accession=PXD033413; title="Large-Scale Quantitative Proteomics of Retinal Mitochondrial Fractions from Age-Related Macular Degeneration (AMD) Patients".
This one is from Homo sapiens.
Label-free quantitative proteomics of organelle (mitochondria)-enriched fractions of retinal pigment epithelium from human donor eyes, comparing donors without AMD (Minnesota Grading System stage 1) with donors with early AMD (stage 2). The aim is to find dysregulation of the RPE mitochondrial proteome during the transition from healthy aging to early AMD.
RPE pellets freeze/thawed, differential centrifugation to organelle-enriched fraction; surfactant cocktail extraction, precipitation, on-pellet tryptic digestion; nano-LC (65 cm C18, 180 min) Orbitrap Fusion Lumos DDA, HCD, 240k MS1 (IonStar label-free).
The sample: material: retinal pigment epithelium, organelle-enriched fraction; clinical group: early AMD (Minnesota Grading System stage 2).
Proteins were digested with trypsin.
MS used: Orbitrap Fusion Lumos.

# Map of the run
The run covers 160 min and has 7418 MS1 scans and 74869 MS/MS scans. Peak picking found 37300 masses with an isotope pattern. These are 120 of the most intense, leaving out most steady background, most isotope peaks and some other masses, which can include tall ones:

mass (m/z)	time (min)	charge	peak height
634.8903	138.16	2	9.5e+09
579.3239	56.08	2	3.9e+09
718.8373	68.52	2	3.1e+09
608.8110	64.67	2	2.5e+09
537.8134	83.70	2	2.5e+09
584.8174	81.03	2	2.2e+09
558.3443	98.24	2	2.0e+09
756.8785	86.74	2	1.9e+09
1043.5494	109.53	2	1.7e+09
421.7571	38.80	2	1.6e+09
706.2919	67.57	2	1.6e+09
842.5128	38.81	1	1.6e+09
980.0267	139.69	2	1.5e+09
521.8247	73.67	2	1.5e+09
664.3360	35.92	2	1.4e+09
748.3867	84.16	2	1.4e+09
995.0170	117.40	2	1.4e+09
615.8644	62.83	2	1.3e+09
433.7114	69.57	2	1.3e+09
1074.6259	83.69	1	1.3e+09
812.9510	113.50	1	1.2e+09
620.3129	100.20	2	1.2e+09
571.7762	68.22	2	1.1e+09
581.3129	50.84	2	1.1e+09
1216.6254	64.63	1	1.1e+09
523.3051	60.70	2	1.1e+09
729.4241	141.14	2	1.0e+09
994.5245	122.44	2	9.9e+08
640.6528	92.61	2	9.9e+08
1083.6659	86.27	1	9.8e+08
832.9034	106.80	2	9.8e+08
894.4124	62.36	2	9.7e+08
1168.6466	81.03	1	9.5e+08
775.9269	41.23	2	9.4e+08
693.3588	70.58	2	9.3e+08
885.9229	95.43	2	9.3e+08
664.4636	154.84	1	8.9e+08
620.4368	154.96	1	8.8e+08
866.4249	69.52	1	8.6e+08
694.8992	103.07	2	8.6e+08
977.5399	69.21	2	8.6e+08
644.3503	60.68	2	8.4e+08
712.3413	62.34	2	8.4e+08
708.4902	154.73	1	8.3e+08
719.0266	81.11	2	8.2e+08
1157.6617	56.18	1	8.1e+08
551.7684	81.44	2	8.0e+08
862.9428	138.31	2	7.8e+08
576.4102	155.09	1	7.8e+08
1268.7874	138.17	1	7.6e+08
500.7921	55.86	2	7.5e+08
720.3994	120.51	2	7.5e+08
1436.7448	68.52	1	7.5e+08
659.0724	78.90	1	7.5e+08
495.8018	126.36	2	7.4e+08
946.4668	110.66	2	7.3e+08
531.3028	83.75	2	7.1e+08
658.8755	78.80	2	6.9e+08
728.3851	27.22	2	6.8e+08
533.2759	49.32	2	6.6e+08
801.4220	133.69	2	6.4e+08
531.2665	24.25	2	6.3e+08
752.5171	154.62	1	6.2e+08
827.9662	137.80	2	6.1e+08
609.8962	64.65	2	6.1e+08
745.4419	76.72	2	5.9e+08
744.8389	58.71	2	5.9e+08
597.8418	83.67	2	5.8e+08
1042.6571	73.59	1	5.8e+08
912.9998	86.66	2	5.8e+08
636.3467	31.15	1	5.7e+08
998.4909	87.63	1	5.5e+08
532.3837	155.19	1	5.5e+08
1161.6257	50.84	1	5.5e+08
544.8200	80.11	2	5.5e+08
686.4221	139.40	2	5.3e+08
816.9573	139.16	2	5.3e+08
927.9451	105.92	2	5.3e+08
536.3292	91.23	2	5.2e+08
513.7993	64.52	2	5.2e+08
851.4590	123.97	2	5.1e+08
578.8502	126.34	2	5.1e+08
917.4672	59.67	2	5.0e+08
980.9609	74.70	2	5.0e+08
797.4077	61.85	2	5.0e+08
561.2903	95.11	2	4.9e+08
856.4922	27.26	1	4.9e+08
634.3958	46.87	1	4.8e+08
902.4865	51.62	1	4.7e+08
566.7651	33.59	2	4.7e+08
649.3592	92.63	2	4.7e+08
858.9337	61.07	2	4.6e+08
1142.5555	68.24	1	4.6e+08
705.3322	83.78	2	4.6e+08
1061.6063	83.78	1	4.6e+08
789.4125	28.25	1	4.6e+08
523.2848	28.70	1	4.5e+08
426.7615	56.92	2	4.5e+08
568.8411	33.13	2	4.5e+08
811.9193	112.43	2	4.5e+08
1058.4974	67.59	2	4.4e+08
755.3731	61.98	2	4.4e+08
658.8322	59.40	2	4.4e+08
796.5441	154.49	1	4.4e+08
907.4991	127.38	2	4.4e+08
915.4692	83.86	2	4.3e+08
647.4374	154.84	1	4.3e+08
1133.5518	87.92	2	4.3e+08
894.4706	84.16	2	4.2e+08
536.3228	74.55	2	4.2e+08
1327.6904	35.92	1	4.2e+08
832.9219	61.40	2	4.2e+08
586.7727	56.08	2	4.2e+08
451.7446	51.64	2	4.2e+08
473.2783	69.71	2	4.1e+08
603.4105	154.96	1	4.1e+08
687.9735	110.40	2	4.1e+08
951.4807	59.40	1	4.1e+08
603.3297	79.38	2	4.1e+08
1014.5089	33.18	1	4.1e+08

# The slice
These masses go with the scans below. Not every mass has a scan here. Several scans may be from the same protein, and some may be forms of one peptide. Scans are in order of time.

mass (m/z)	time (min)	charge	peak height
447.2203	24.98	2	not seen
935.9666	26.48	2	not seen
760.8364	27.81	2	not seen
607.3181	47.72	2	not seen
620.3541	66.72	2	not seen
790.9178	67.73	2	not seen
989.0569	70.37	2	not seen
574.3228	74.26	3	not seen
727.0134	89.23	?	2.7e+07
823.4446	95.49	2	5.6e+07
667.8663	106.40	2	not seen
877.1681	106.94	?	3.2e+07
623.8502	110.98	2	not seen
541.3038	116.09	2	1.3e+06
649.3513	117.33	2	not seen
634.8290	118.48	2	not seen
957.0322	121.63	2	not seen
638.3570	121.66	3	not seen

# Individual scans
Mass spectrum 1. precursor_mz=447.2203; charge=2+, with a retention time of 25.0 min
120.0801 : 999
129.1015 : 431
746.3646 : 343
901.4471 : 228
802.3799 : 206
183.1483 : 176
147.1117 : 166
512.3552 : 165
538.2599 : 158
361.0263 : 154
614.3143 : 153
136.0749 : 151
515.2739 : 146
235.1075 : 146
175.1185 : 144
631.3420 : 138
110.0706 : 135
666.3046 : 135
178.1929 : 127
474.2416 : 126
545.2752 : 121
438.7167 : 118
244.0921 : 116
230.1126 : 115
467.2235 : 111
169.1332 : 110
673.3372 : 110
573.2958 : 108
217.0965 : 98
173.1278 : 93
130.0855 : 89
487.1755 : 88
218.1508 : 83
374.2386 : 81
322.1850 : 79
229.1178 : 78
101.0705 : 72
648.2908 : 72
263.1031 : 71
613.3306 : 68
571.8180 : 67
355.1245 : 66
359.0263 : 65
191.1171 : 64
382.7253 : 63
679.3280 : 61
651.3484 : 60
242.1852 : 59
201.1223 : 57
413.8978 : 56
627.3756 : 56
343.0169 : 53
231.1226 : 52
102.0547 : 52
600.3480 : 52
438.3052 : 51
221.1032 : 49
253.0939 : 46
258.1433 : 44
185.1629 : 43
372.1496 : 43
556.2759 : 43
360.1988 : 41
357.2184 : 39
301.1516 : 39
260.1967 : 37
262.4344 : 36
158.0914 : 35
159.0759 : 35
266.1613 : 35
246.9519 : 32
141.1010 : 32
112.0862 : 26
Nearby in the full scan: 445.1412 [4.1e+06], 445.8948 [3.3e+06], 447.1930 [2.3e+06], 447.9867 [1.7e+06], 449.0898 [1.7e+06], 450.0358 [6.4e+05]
Peak annotations: y1 at 147.1117; y2 at 260.1967; y3 at 374.2386; y5 at 631.3420; y6 at 746.3646; b2 at 263.1031; y1-H2O at 129.1015; y1-NH3 at 130.0855; y2-H2O at 242.1852; y3-NH3 at 357.2184; y5-H2O at 613.3306; y5-NH3 at 614.3143; a2 at 235.1075; p-NH3²⁺ at 438.7167; internal QEN at 372.1496; internal DQEN at 487.1755; imm(Q) at 101.0705; imm(E) at 102.0547; imm(F) at 120.0801
What it could be:
  FDQENIK | 98%

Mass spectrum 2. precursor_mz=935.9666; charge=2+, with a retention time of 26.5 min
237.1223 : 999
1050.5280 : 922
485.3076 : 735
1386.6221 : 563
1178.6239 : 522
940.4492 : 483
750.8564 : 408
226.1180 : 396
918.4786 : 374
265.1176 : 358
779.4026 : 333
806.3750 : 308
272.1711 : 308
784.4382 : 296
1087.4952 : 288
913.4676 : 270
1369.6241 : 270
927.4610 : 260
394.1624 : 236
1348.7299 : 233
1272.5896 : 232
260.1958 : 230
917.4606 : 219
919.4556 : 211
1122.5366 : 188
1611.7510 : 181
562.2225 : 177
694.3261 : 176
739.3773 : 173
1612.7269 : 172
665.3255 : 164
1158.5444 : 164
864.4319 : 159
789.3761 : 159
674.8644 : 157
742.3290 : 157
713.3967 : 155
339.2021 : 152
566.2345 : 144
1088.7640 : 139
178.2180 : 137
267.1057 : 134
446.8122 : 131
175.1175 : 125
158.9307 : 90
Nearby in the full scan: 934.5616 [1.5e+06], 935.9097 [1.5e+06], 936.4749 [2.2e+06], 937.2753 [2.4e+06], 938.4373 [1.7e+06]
Peak annotations: y2 at 260.1958; y4 at 485.3076; y6 at 713.3967; y7 at 784.4382; y8 at 913.4676; y9 at 1050.5280; y10 at 1178.6239; y12 at 1348.7299; y12²⁺ at 674.8644; y13²⁺ at 739.3773; b2 at 265.1176; b3 at 394.1624; b9 at 1087.4952; b10 at 1158.5444; b11 at 1272.5896; b12 at 1386.6221; b14 at 1611.7510; b14²⁺ at 806.3750; b5-H2O at 562.2225; b8-H2O at 940.4492; b12-NH3 at 1369.6241; a2 at 237.1223; p-NH3²⁺ at 927.4610; internal PQ at 226.1180; internal HE at 267.1057; internal PQL at 339.2021
What it could be:
  TYEEGLKHEANNPQLK | 99%

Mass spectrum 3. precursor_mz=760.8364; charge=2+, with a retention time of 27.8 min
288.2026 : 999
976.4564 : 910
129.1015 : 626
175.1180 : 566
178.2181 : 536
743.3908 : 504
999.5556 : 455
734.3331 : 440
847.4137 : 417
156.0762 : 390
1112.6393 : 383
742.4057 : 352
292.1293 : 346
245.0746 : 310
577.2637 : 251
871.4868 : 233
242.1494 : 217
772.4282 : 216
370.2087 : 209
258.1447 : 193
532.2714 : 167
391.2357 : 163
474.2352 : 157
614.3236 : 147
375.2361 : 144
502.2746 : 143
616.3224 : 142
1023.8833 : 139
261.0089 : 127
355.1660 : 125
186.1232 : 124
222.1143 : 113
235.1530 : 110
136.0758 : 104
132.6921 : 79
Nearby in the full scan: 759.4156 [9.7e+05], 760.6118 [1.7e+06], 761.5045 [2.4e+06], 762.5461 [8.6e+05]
Peak annotations: y1 at 175.1180; y2 at 288.2026; y4 at 532.2714; y6 at 734.3331; y7 at 847.4137; y8 at 976.4564; b2 at 245.0746
What it could be:
  DEDGKELSDEDIR | 99%

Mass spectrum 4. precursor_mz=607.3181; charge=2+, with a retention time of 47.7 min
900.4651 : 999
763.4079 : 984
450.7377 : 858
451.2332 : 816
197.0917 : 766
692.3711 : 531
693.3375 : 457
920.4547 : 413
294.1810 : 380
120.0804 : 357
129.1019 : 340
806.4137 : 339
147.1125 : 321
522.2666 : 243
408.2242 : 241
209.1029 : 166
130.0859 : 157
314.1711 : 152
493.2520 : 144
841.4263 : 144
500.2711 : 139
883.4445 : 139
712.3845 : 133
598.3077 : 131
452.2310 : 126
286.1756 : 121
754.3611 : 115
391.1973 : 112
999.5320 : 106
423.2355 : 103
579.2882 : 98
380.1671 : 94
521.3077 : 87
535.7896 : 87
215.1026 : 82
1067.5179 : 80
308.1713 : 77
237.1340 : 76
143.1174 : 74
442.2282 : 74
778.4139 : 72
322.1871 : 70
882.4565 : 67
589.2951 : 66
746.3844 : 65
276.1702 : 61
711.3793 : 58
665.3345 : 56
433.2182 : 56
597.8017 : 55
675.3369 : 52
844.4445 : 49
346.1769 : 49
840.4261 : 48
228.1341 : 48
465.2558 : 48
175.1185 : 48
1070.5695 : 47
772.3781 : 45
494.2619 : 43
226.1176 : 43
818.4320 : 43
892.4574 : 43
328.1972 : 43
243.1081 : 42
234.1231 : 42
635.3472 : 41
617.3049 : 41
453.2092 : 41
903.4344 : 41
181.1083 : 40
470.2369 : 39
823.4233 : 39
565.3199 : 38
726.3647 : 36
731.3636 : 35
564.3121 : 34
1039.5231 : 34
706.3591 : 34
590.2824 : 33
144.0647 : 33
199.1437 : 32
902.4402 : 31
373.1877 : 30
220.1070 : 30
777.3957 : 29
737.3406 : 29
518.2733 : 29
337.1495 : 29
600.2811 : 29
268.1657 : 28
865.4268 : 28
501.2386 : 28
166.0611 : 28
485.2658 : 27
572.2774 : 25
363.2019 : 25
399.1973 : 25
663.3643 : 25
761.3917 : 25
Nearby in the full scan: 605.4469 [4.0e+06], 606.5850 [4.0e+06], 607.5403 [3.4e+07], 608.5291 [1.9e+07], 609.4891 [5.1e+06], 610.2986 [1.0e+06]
Peak annotations: y1 at 147.1125; y2 at 294.1810; y3 at 408.2242; y4 at 521.3077; y5 at 635.3472; y6 at 692.3711; y7 at 763.4079; y8 at 900.4651; y8²⁺ at 450.7377; y9 at 999.5320; y9²⁺ at 500.2711; y10 at 1070.5695; y10²⁺ at 535.7896; b1 at 144.0647; b2 at 215.1026; b3 at 314.1711; b4 at 451.2332; b5 at 522.2666; b6 at 579.2882; b7 at 693.3375; b8 at 806.4137; b9 at 920.4547; b10 at 1067.5179; y1-H2O at 129.1019; y1-NH3 at 130.0859; y2-H2O at 276.1702; y3-NH3 at 391.1973; y6-NH3 at 675.3369; y7-NH3 at 746.3844; y8-NH3 at 883.4445; y8-NH3²⁺ at 442.2282; b2-H2O at 197.0917; b4-H2O at 433.2182; b9-H2O at 902.4402; b9-NH3 at 903.4344; a3 at 286.1756; a4 at 423.2355; a7 at 665.3345; a8 at 778.4139; a9 at 892.4574; a10 at 1039.5231; p-H2O²⁺ at 598.3077; internal HA-CO at 181.1083; internal HA at 209.1029; internal NI at 228.1341; internal VH at 237.1340; internal AGN at 243.1081; internal AVH at 308.1713; internal HAGN at 380.1671; internal GNIN at 399.1973; imm(F) at 120.0804
What it could be:
  [Acetyl]-TAVHAGNINFK | 99%

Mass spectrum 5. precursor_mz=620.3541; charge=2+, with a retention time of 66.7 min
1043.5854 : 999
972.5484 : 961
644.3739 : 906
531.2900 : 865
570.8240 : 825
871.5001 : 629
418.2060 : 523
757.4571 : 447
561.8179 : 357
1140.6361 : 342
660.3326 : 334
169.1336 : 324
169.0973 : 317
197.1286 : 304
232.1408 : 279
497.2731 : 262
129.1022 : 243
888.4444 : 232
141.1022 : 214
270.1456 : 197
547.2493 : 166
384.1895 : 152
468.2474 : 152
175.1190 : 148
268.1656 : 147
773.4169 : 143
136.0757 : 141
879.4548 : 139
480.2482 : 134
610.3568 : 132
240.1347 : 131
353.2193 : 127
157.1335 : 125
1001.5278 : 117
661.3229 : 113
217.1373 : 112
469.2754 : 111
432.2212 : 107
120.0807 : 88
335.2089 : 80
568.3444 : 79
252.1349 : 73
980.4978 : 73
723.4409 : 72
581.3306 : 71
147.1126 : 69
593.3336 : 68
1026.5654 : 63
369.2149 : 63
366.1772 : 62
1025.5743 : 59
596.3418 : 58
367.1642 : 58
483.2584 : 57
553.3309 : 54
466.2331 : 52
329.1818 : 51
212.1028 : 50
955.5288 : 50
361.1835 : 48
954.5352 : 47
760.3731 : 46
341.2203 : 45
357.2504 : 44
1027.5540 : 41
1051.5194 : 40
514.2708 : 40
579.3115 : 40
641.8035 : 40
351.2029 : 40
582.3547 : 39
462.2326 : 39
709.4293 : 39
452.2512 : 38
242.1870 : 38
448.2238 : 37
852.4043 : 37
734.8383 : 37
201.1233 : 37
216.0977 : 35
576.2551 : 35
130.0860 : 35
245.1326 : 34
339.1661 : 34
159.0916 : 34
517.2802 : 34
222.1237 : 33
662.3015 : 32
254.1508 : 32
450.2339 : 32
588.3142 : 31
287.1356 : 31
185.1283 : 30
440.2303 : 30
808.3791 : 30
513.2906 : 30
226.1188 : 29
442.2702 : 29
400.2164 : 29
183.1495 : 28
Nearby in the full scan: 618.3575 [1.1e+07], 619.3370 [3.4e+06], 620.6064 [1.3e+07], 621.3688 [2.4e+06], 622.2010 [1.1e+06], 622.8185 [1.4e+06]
Peak annotations: y1 at 175.1190; y2 at 232.1408; y3 at 361.1835; y4 at 418.2060; y5 at 531.2900; y6 at 644.3739; y7 at 757.4571; y8 at 871.5001; y9 at 972.5484; y10 at 1043.5854; y11 at 1140.6361; y11²⁺ at 570.8240; b2 at 197.1286; b3 at 268.1656; b4 at 369.2149; b5 at 483.2584; b6 at 596.3418; b7 at 709.4293; y9-H2O at 954.5352; y9-NH3 at 955.5288; y10-H2O at 1025.5743; y10-NH3 at 1026.5654; y10-H2O²⁺ at 513.2906; y11-H2O²⁺ at 561.8179; b4-H2O at 351.2029; b5-NH3 at 466.2331; b6-NH3 at 579.3115; a2 at 169.1336; a4 at 341.2203; a6 at 568.3444; internal PA-CO at 141.1022; internal PA at 169.0973; internal TN at 216.0977; internal PAT-H2O at 252.1349; internal PAT at 270.1456; internal ATN at 287.1356; internal TNL at 329.1818; internal PATN at 384.1895; internal ATNL at 400.2164; internal TNLI at 442.2702; internal PATNL at 497.2731; internal PATNLI at 610.3568
What it could be:
  VPATNLILGEGR | 99%

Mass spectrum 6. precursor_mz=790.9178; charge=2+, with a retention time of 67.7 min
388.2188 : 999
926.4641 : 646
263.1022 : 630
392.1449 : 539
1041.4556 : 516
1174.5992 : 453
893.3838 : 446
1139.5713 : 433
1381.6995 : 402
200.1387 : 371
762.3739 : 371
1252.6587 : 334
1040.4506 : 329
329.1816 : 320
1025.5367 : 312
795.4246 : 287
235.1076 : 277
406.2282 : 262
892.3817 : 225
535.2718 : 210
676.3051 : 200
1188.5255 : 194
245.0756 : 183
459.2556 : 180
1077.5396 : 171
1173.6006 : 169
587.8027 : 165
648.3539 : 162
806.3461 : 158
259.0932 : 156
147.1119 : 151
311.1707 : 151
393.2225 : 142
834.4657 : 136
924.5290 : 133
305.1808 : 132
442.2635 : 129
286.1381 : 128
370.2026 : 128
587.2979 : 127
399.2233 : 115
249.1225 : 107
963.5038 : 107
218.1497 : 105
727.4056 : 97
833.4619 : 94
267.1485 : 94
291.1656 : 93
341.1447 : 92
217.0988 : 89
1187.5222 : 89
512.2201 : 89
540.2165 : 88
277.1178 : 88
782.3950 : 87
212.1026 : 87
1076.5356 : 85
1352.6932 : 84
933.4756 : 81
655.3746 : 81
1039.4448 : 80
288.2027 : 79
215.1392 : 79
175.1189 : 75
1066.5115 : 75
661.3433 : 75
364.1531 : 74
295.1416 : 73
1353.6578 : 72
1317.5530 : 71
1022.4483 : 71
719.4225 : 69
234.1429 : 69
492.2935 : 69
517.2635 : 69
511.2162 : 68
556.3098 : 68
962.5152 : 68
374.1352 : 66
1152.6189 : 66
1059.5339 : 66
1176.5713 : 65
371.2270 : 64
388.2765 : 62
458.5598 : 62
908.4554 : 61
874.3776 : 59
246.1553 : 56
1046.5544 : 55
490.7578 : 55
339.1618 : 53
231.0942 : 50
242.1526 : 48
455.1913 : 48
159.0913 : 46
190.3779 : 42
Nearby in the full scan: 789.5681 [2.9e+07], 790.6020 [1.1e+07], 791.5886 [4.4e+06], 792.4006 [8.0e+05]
Peak annotations: y1 at 147.1119; y2 at 218.1497; y3 at 305.1808; y4 at 406.2282; y5 at 535.2718; y6 at 648.3539; y7 at 795.4246; y8 at 926.4641; y9 at 1025.5367; y10 at 1139.5713; y11 at 1252.6587; y12 at 1381.6995; b2 at 200.1387; b3 at 329.1816; b4 at 442.2635; b5 at 556.3098; b6 at 655.3746; b8 at 933.4756; b9 at 1046.5544; y4-H2O at 388.2188; y5-H2O at 517.2635; y8-H2O at 908.4554; b3-H2O at 311.1707; p-NH3²⁺ at 782.3950; internal KEL at 371.2270
What it could be:
  AKELNVMFIETSAK | 99%

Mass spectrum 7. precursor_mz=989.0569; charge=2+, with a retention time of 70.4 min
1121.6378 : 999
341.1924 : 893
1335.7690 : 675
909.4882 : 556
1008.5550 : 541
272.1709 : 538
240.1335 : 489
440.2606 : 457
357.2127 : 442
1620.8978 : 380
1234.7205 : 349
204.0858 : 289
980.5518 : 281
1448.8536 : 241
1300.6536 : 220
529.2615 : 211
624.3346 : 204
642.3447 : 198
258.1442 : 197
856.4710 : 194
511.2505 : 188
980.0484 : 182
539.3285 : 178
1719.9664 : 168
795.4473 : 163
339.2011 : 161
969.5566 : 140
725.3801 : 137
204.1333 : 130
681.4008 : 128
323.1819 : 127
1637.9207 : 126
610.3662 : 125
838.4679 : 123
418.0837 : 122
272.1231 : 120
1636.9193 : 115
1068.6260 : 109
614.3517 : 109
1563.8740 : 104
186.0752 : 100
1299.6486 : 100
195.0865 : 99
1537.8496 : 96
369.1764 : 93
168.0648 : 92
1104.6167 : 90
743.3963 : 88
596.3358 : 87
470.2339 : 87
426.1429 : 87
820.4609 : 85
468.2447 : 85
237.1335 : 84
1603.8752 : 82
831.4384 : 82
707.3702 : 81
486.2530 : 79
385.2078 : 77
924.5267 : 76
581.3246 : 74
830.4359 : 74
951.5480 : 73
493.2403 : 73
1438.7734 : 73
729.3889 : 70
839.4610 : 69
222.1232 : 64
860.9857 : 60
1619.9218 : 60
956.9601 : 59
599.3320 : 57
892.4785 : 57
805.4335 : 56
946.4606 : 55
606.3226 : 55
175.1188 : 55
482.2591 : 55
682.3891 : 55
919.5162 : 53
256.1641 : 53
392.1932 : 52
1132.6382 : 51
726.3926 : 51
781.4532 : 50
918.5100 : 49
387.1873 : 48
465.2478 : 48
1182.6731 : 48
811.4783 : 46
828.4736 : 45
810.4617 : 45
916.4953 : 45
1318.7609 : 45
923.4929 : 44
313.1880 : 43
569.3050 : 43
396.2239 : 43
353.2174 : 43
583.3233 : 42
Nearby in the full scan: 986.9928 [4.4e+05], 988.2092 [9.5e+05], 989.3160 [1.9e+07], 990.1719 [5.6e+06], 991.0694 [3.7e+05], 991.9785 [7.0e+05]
Peak annotations: y2 at 204.1333; y3 at 341.1924; y4 at 440.2606; y5 at 539.3285; y6 at 610.3662; y7 at 681.4008; y8 at 795.4473; y9 at 909.4882; y10 at 1008.5550; y11 at 1121.6378; y12 at 1234.7205; y13 at 1335.7690; y14 at 1448.8536; y15 at 1563.8740; y16 at 1620.8978; y17 at 1719.9664; y18²⁺ at 924.5267; b2 at 258.1442; b3 at 357.2127; b5 at 529.2615; b6 at 642.3447; b7 at 743.3963; b8 at 856.4710; b9 at 969.5566; b10 at 1068.6260; b11 at 1182.6731; b14 at 1438.7734; b15 at 1537.8496; b16 at 1636.9193; y3-H2O at 323.1819; y11-NH3 at 1104.6167; y16-NH3 at 1603.8752; b2-H2O at 240.1335; b3-H2O at 339.2011; b4-H2O at 396.2239; b5-H2O at 511.2505; b6-H2O at 624.3346; b7-H2O at 725.3801; b8-H2O at 838.4679; b9-H2O at 951.5480; b11-NH3²⁺ at 583.3233; a6 at 614.3517; a8 at 828.4736; p-H2O²⁺ at 980.0484; p-NH3²⁺ at 980.5518; internal HG at 195.0865; internal VH at 237.1335; internal VGD at 272.1231; internal VGDI at 385.2078; internal GDIT at 387.1873; b16 iso1 at 1637.9207
What it could be:
  EKVGDITILVNNAAVVHGK | 99%

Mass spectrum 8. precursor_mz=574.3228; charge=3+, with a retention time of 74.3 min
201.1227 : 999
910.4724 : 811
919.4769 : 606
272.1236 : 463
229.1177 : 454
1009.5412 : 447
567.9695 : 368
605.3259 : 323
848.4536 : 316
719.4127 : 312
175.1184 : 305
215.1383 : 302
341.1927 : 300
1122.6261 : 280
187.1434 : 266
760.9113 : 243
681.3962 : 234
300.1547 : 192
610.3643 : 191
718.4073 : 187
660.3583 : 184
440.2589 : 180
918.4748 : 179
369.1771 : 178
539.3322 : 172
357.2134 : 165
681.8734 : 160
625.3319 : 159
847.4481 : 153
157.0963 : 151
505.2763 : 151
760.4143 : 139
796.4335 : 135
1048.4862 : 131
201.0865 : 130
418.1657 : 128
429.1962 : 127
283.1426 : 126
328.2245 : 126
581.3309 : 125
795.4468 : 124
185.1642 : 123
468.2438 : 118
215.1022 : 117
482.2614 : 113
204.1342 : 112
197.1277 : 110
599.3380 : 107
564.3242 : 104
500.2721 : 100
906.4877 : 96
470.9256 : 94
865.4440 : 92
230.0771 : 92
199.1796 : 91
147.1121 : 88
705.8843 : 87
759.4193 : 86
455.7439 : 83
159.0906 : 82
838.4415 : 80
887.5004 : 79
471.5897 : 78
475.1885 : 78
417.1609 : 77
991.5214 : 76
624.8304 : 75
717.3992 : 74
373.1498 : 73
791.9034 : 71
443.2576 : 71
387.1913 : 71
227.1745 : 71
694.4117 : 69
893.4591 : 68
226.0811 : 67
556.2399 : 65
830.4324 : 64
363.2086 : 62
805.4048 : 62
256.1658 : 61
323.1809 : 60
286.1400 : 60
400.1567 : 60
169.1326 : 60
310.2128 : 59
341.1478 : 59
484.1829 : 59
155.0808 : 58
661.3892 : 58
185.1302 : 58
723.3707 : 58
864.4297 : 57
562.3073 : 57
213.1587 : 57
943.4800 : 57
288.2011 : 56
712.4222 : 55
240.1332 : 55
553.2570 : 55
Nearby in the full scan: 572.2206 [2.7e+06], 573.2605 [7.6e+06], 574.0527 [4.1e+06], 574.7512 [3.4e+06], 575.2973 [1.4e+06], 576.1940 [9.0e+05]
Against scan 7, the neutral mass is about 256.15 Da lighter. The peaks in common include scan 7's y2, y3, y4, y5, y6, y7 and y8.
Peak annotations: y1 at 147.1121; y2 at 204.1342; y3 at 341.1927; y4 at 440.2589; y5 at 539.3322; y6 at 610.3643; y7 at 681.3962; y8 at 795.4468; y9 at 910.4724; y9²⁺ at 455.7439; y10 at 1009.5412; y10²⁺ at 505.2763; y11 at 1122.6261; b2 at 157.0963; b3 at 272.1236; b6 at 599.3380; b7 at 712.4222; b15²⁺ at 759.4193; y3-H2O at 323.1809; b5-H2O at 468.2438; b6-H2O at 581.3309; b7-H2O at 694.4117; internal GDI at 286.1400; internal ITI-H2O at 310.2128; internal ITI at 328.2245
What it could be:
  VGDITILVN[Deamidated]NAAVVHGK | 60%
  VGDITILVNN[Deamidated]AAVVHGK | 40%

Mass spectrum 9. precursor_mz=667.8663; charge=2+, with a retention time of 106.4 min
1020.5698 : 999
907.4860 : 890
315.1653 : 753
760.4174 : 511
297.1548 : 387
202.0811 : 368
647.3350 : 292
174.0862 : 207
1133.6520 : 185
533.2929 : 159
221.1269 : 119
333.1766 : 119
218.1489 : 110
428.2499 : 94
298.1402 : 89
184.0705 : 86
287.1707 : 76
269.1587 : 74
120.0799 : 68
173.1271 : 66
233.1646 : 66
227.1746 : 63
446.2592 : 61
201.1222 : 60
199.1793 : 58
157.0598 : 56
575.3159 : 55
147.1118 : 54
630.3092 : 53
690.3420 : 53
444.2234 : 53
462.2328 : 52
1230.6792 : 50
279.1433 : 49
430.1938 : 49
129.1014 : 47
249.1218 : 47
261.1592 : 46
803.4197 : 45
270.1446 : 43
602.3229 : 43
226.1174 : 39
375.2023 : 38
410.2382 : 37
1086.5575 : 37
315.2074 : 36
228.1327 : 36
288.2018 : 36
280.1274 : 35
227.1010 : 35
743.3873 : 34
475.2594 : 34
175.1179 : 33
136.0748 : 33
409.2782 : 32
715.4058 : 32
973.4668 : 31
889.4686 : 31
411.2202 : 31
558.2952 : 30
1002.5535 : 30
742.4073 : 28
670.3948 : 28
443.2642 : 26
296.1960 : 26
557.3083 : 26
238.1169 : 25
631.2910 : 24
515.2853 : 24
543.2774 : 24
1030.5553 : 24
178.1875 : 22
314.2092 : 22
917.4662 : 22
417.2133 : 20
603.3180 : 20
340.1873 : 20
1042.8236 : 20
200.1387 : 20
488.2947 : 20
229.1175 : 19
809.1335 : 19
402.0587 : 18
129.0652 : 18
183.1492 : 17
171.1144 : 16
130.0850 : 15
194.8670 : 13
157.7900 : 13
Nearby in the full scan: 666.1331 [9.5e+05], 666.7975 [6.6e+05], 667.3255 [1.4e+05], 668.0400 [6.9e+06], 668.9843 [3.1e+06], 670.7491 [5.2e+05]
Peak annotations: y1 at 147.1118; y2 at 218.1489; y3 at 333.1766; y4 at 446.2592; y5 at 533.2929; y6 at 647.3350; y7 at 760.4174; y8 at 907.4860; y9 at 1020.5698; y10 at 1133.6520; b2 at 202.0811; b3 at 315.1653; b4 at 428.2499; b5 at 575.3159; b8 at 889.4686; b9 at 1002.5535; y1-H2O at 129.1014; y1-NH3 at 130.0850; y2-H2O at 200.1387; y2-NH3 at 201.1222; y5-H2O at 515.2853; y6-NH3 at 630.3092; y7-H2O at 742.4073; y7-NH3 at 743.3873; b2-H2O at 184.0705; b3-H2O at 297.1548; b3-NH3 at 298.1402; b4-H2O at 410.2382; b4-NH3 at 411.2202; b5-H2O at 557.3083; b5-NH3 at 558.2952; b6-H2O at 670.3948; a2 at 174.0862; a3 at 287.1707; internal IL-CO at 199.1793; internal IL at 227.1746; internal LN at 228.1327; internal LD at 229.1175; internal LF-CO at 233.1646; internal LF at 261.1592; internal FLN at 375.2023; internal NSLD at 430.1938; internal FLNS at 462.2328; imm(F) at 120.0799
What it could be:
  NSILFLNSLDAK | 99%

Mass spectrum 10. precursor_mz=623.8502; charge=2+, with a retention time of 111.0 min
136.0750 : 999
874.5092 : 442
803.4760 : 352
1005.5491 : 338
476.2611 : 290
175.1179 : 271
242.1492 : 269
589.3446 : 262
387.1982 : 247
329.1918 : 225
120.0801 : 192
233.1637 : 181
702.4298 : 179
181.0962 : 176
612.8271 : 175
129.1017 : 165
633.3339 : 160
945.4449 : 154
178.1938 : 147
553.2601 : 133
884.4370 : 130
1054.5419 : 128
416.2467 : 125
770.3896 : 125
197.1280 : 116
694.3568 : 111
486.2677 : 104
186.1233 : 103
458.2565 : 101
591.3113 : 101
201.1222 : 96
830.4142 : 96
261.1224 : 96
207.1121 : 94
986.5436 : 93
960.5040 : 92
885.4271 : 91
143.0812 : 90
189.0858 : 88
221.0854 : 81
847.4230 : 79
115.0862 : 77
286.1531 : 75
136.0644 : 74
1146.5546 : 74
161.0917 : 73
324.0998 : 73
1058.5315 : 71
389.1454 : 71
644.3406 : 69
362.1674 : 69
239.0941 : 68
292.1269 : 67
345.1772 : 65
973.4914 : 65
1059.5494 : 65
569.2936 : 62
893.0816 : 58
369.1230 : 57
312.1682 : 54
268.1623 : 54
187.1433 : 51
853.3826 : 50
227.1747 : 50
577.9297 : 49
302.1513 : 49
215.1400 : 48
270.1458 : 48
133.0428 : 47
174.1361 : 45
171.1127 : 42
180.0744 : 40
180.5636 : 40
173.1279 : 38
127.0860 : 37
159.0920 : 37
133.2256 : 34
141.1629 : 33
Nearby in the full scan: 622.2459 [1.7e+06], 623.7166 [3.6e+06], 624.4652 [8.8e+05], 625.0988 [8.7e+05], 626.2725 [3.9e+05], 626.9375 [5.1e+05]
Peak annotations: y1 at 175.1179; y3 at 329.1918; y4 at 476.2611; y5 at 589.3446; y6 at 702.4298; y7 at 803.4760; y8 at 874.5092; y9 at 1005.5491; b2 at 143.0812; b3 at 242.1492; y3-NH3 at 312.1682; a2 at 115.0862; internal AVM at 302.1513; imm(F) at 120.0801
What it could be:
  AAVMATLLFPGR | 99%

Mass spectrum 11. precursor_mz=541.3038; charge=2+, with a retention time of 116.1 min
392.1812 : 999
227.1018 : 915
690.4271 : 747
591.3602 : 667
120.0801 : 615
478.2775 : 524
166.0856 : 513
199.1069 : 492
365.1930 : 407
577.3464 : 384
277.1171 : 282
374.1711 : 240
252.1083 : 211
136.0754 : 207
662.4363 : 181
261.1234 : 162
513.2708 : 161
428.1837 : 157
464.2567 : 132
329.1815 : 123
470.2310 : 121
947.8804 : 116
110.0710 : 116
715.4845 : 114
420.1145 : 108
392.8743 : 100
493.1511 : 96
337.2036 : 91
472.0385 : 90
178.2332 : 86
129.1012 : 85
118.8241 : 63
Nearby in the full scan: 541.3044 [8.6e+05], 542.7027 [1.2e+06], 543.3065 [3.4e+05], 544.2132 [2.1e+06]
Peak annotations: y1 at 166.0856; y3 at 392.1812; b3 at 252.1083; b4 at 365.1930; b5 at 478.2775; b6 at 591.3602; b7 at 690.4271; y2-H2O at 277.1171; y3-H2O at 374.1711; a7 at 662.4363; internal PE-CO at 199.1069; internal PE at 227.1018; imm(H) at 110.0710; imm(F) at 120.0801
What it could be:
  GGHLILVPEF | 99%

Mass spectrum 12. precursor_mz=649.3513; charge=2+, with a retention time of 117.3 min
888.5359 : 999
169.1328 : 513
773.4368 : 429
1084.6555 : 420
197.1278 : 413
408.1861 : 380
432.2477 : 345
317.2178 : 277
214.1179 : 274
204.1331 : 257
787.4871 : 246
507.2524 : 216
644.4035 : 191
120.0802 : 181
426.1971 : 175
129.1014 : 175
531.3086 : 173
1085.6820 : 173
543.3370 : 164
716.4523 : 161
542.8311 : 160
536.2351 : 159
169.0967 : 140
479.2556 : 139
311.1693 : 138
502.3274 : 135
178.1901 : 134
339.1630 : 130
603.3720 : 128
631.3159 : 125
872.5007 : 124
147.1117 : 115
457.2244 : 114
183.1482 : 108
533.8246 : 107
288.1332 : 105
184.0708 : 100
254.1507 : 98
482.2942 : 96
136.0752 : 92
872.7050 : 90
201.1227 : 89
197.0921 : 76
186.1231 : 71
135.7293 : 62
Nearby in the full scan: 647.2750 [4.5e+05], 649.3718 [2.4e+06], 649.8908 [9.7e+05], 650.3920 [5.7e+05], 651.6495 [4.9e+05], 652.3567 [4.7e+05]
Peak annotations: y1 at 147.1117; y2 at 204.1331; y3 at 317.2178; y4 at 432.2477; y5 at 531.3086; y6 at 644.4035; y7 at 773.4368; y8 at 872.5007; b4 at 339.1630; b5 at 426.1971; y1-H2O at 129.1014; y2-H2O at 186.1231; b5-H2O at 408.1861; b6-H2O at 507.2524; a2 at 197.1278; a3 at 254.1507; internal ELVD at 457.2244
What it could be:
  [Gln->pyro-Glu]-QLGGSVELVDIGK | 99%
Looks chimeric with: VNPVTALTLLEK, 2+, precursor 649.39. Ions: b2 at 214.1179; b3 at 311.1693; y5 at 603.3720; y6 at 716.4523; y7 at 787.4871; y8 at 888.5359; y10 at 1084.6555

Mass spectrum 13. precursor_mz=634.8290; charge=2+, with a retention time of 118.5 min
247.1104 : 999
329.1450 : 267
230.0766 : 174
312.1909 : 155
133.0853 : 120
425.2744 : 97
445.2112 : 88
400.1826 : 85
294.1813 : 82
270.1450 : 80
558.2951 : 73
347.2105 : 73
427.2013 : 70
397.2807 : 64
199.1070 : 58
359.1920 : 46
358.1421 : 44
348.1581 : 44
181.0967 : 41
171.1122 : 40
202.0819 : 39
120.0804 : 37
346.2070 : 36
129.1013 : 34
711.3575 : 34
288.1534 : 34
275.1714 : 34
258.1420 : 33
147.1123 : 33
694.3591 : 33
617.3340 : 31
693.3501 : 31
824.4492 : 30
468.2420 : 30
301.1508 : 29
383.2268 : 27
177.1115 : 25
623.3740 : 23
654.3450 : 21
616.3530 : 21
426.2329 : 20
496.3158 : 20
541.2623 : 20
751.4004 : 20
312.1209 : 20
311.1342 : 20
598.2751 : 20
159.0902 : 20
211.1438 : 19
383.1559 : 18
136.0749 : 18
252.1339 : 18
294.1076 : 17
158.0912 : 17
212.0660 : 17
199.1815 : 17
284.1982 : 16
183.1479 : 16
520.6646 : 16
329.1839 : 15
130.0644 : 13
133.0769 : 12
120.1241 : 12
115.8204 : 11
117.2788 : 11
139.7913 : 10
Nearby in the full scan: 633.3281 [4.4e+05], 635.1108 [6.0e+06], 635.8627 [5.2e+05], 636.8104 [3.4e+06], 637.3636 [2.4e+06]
Peak annotations: y2 at 247.1104; y3 at 348.1581; y4 at 445.2112; y5 at 558.2951; b2 at 230.0766; b3 at 329.1450; b4 at 400.1826; b8 at 824.4492; y4-H2O at 427.2013; b2-H2O at 212.0660; b3-H2O at 311.1342; b3-NH3 at 312.1209; b4-NH3 at 383.1559; b7-H2O at 693.3501; a2 at 202.0819; a3 at 301.1508; internal VA at 171.1122; internal PT-H2O at 181.0967; internal IP-CO at 183.1479; internal PT at 199.1070; internal IP at 211.1438; internal APT-H2O at 252.1339; internal APT at 270.1450; internal PTI-H2O at 294.1813; internal PTI at 312.1909; internal APTI at 383.2268; internal PTII at 425.2744; internal PTIIPT at 623.3740
What it could be:
  NDVAPTIIPTPM | 99%

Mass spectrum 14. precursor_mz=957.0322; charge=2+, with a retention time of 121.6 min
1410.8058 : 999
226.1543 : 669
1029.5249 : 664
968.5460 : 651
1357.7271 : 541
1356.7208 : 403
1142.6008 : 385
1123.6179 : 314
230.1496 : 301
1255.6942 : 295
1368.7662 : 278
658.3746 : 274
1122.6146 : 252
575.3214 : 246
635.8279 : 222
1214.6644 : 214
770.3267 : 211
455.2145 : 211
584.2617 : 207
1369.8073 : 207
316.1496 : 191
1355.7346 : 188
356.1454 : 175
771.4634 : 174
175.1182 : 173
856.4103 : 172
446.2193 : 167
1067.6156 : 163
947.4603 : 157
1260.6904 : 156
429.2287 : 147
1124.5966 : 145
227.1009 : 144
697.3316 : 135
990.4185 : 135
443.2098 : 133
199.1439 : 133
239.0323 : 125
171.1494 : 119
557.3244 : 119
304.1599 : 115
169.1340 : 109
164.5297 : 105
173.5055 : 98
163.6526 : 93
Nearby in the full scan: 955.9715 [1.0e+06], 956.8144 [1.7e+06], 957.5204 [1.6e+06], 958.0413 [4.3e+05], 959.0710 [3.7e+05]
Peak annotations: y4 at 575.3214; y8 at 1029.5249; y9 at 1142.6008; y10 at 1255.6942; y11 at 1368.7662; b2 at 230.1496; b4 at 446.2193; b6 at 658.3746; b7 at 771.4634; y9-H2O at 1124.5966; internal TDV at 316.1496; internal PEE at 356.1454; internal PEEV at 455.2145
What it could be:
  TKTDVLILPEEVEWIK | 90%

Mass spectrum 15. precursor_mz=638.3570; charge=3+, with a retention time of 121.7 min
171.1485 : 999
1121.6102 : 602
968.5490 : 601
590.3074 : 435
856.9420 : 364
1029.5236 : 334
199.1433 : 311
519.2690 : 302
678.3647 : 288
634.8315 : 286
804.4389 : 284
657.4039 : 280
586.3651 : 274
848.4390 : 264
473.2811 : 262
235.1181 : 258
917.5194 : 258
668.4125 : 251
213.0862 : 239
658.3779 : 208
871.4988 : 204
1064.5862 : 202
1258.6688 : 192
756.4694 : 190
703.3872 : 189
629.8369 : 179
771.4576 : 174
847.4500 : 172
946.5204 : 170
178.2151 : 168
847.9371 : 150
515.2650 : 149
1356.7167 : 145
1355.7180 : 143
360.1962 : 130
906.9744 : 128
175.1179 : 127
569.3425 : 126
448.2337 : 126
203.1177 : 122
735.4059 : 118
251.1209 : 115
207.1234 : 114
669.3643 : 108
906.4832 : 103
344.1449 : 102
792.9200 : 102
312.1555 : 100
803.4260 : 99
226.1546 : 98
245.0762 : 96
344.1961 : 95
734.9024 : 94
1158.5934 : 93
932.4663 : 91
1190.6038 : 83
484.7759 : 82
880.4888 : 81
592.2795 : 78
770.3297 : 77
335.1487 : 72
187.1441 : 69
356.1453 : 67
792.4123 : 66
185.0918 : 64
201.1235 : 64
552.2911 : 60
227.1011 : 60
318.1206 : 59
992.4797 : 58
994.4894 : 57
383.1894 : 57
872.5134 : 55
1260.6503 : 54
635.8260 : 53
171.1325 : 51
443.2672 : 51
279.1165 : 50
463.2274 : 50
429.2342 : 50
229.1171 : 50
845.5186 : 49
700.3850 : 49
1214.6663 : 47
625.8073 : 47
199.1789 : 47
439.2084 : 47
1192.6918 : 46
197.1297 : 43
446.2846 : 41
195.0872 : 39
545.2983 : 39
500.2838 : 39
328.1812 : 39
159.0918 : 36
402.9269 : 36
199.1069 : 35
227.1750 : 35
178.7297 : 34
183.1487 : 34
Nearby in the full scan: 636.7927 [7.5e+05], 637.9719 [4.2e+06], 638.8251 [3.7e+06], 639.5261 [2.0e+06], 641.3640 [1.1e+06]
Same neutral mass as scan 14, in a different charge state and at about the same time. Recurring here: that scan's b6, b7 and y8.
Peak annotations: y3 at 446.2846; y6 at 803.4260; y7 at 932.4663; y8 at 1029.5236; y8²⁺ at 515.2650; b5 at 545.2983; b6 at 658.3779; b7 at 771.4576; imm(W) at 159.0918
What it could be:
  TKTDVLILPEEVEWIK | 90%

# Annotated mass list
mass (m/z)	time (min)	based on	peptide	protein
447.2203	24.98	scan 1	FDQENIK	CYP4F11
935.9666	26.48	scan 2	TYEEGLKHEANNPQLK	STIP1
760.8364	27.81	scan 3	DEDGKELSDEDIR	CYP4F11 (or a close relative)
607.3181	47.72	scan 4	[Acetyl]-TAVHAGNINFK	CTNNA1
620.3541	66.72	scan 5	VPATNLILGEGR	ACAD11
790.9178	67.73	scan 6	AKELNVMFIETSAK	RAB6A
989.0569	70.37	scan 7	EKVGDITILVNNAAVVHGK	DHRS3
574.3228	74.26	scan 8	VGDITILVN[Deamidated]NAAVVHGK (site uncertain)	DHRS3
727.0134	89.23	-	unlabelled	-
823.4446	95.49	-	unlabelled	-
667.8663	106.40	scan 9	NSILFLNSLDAK	DNAJC10
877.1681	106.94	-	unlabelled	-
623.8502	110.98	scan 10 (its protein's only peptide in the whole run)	AAVMATLLFPGR	APIP (rests on one peptide)
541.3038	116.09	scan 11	GGHLILVPEF	RNF13
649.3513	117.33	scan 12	[Gln->pyro-Glu]-QLGGSVELVDIGK	CNDP2
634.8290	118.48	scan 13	NDVAPTIIPTPM	CDH3
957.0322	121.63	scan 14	TKTDVLILPEEVEWIK	ERAP1
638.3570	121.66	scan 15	TKTDVLILPEEVEWIK	ERAP1

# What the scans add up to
- Scans 1 and 3: 2 peptides of Cytochrome P450 4F11 (CYP4F11, Q9HBI6). These scans cover residues 307-319 and 445-451 of its 524 residues. 1 of the peptides could also come from a close relative.
- Scans 7 and 8: 2 peptides of Short-chain dehydrogenase/reductase 3 (DHRS3, O75911). These scans cover residues 112-130 of its 302 residues.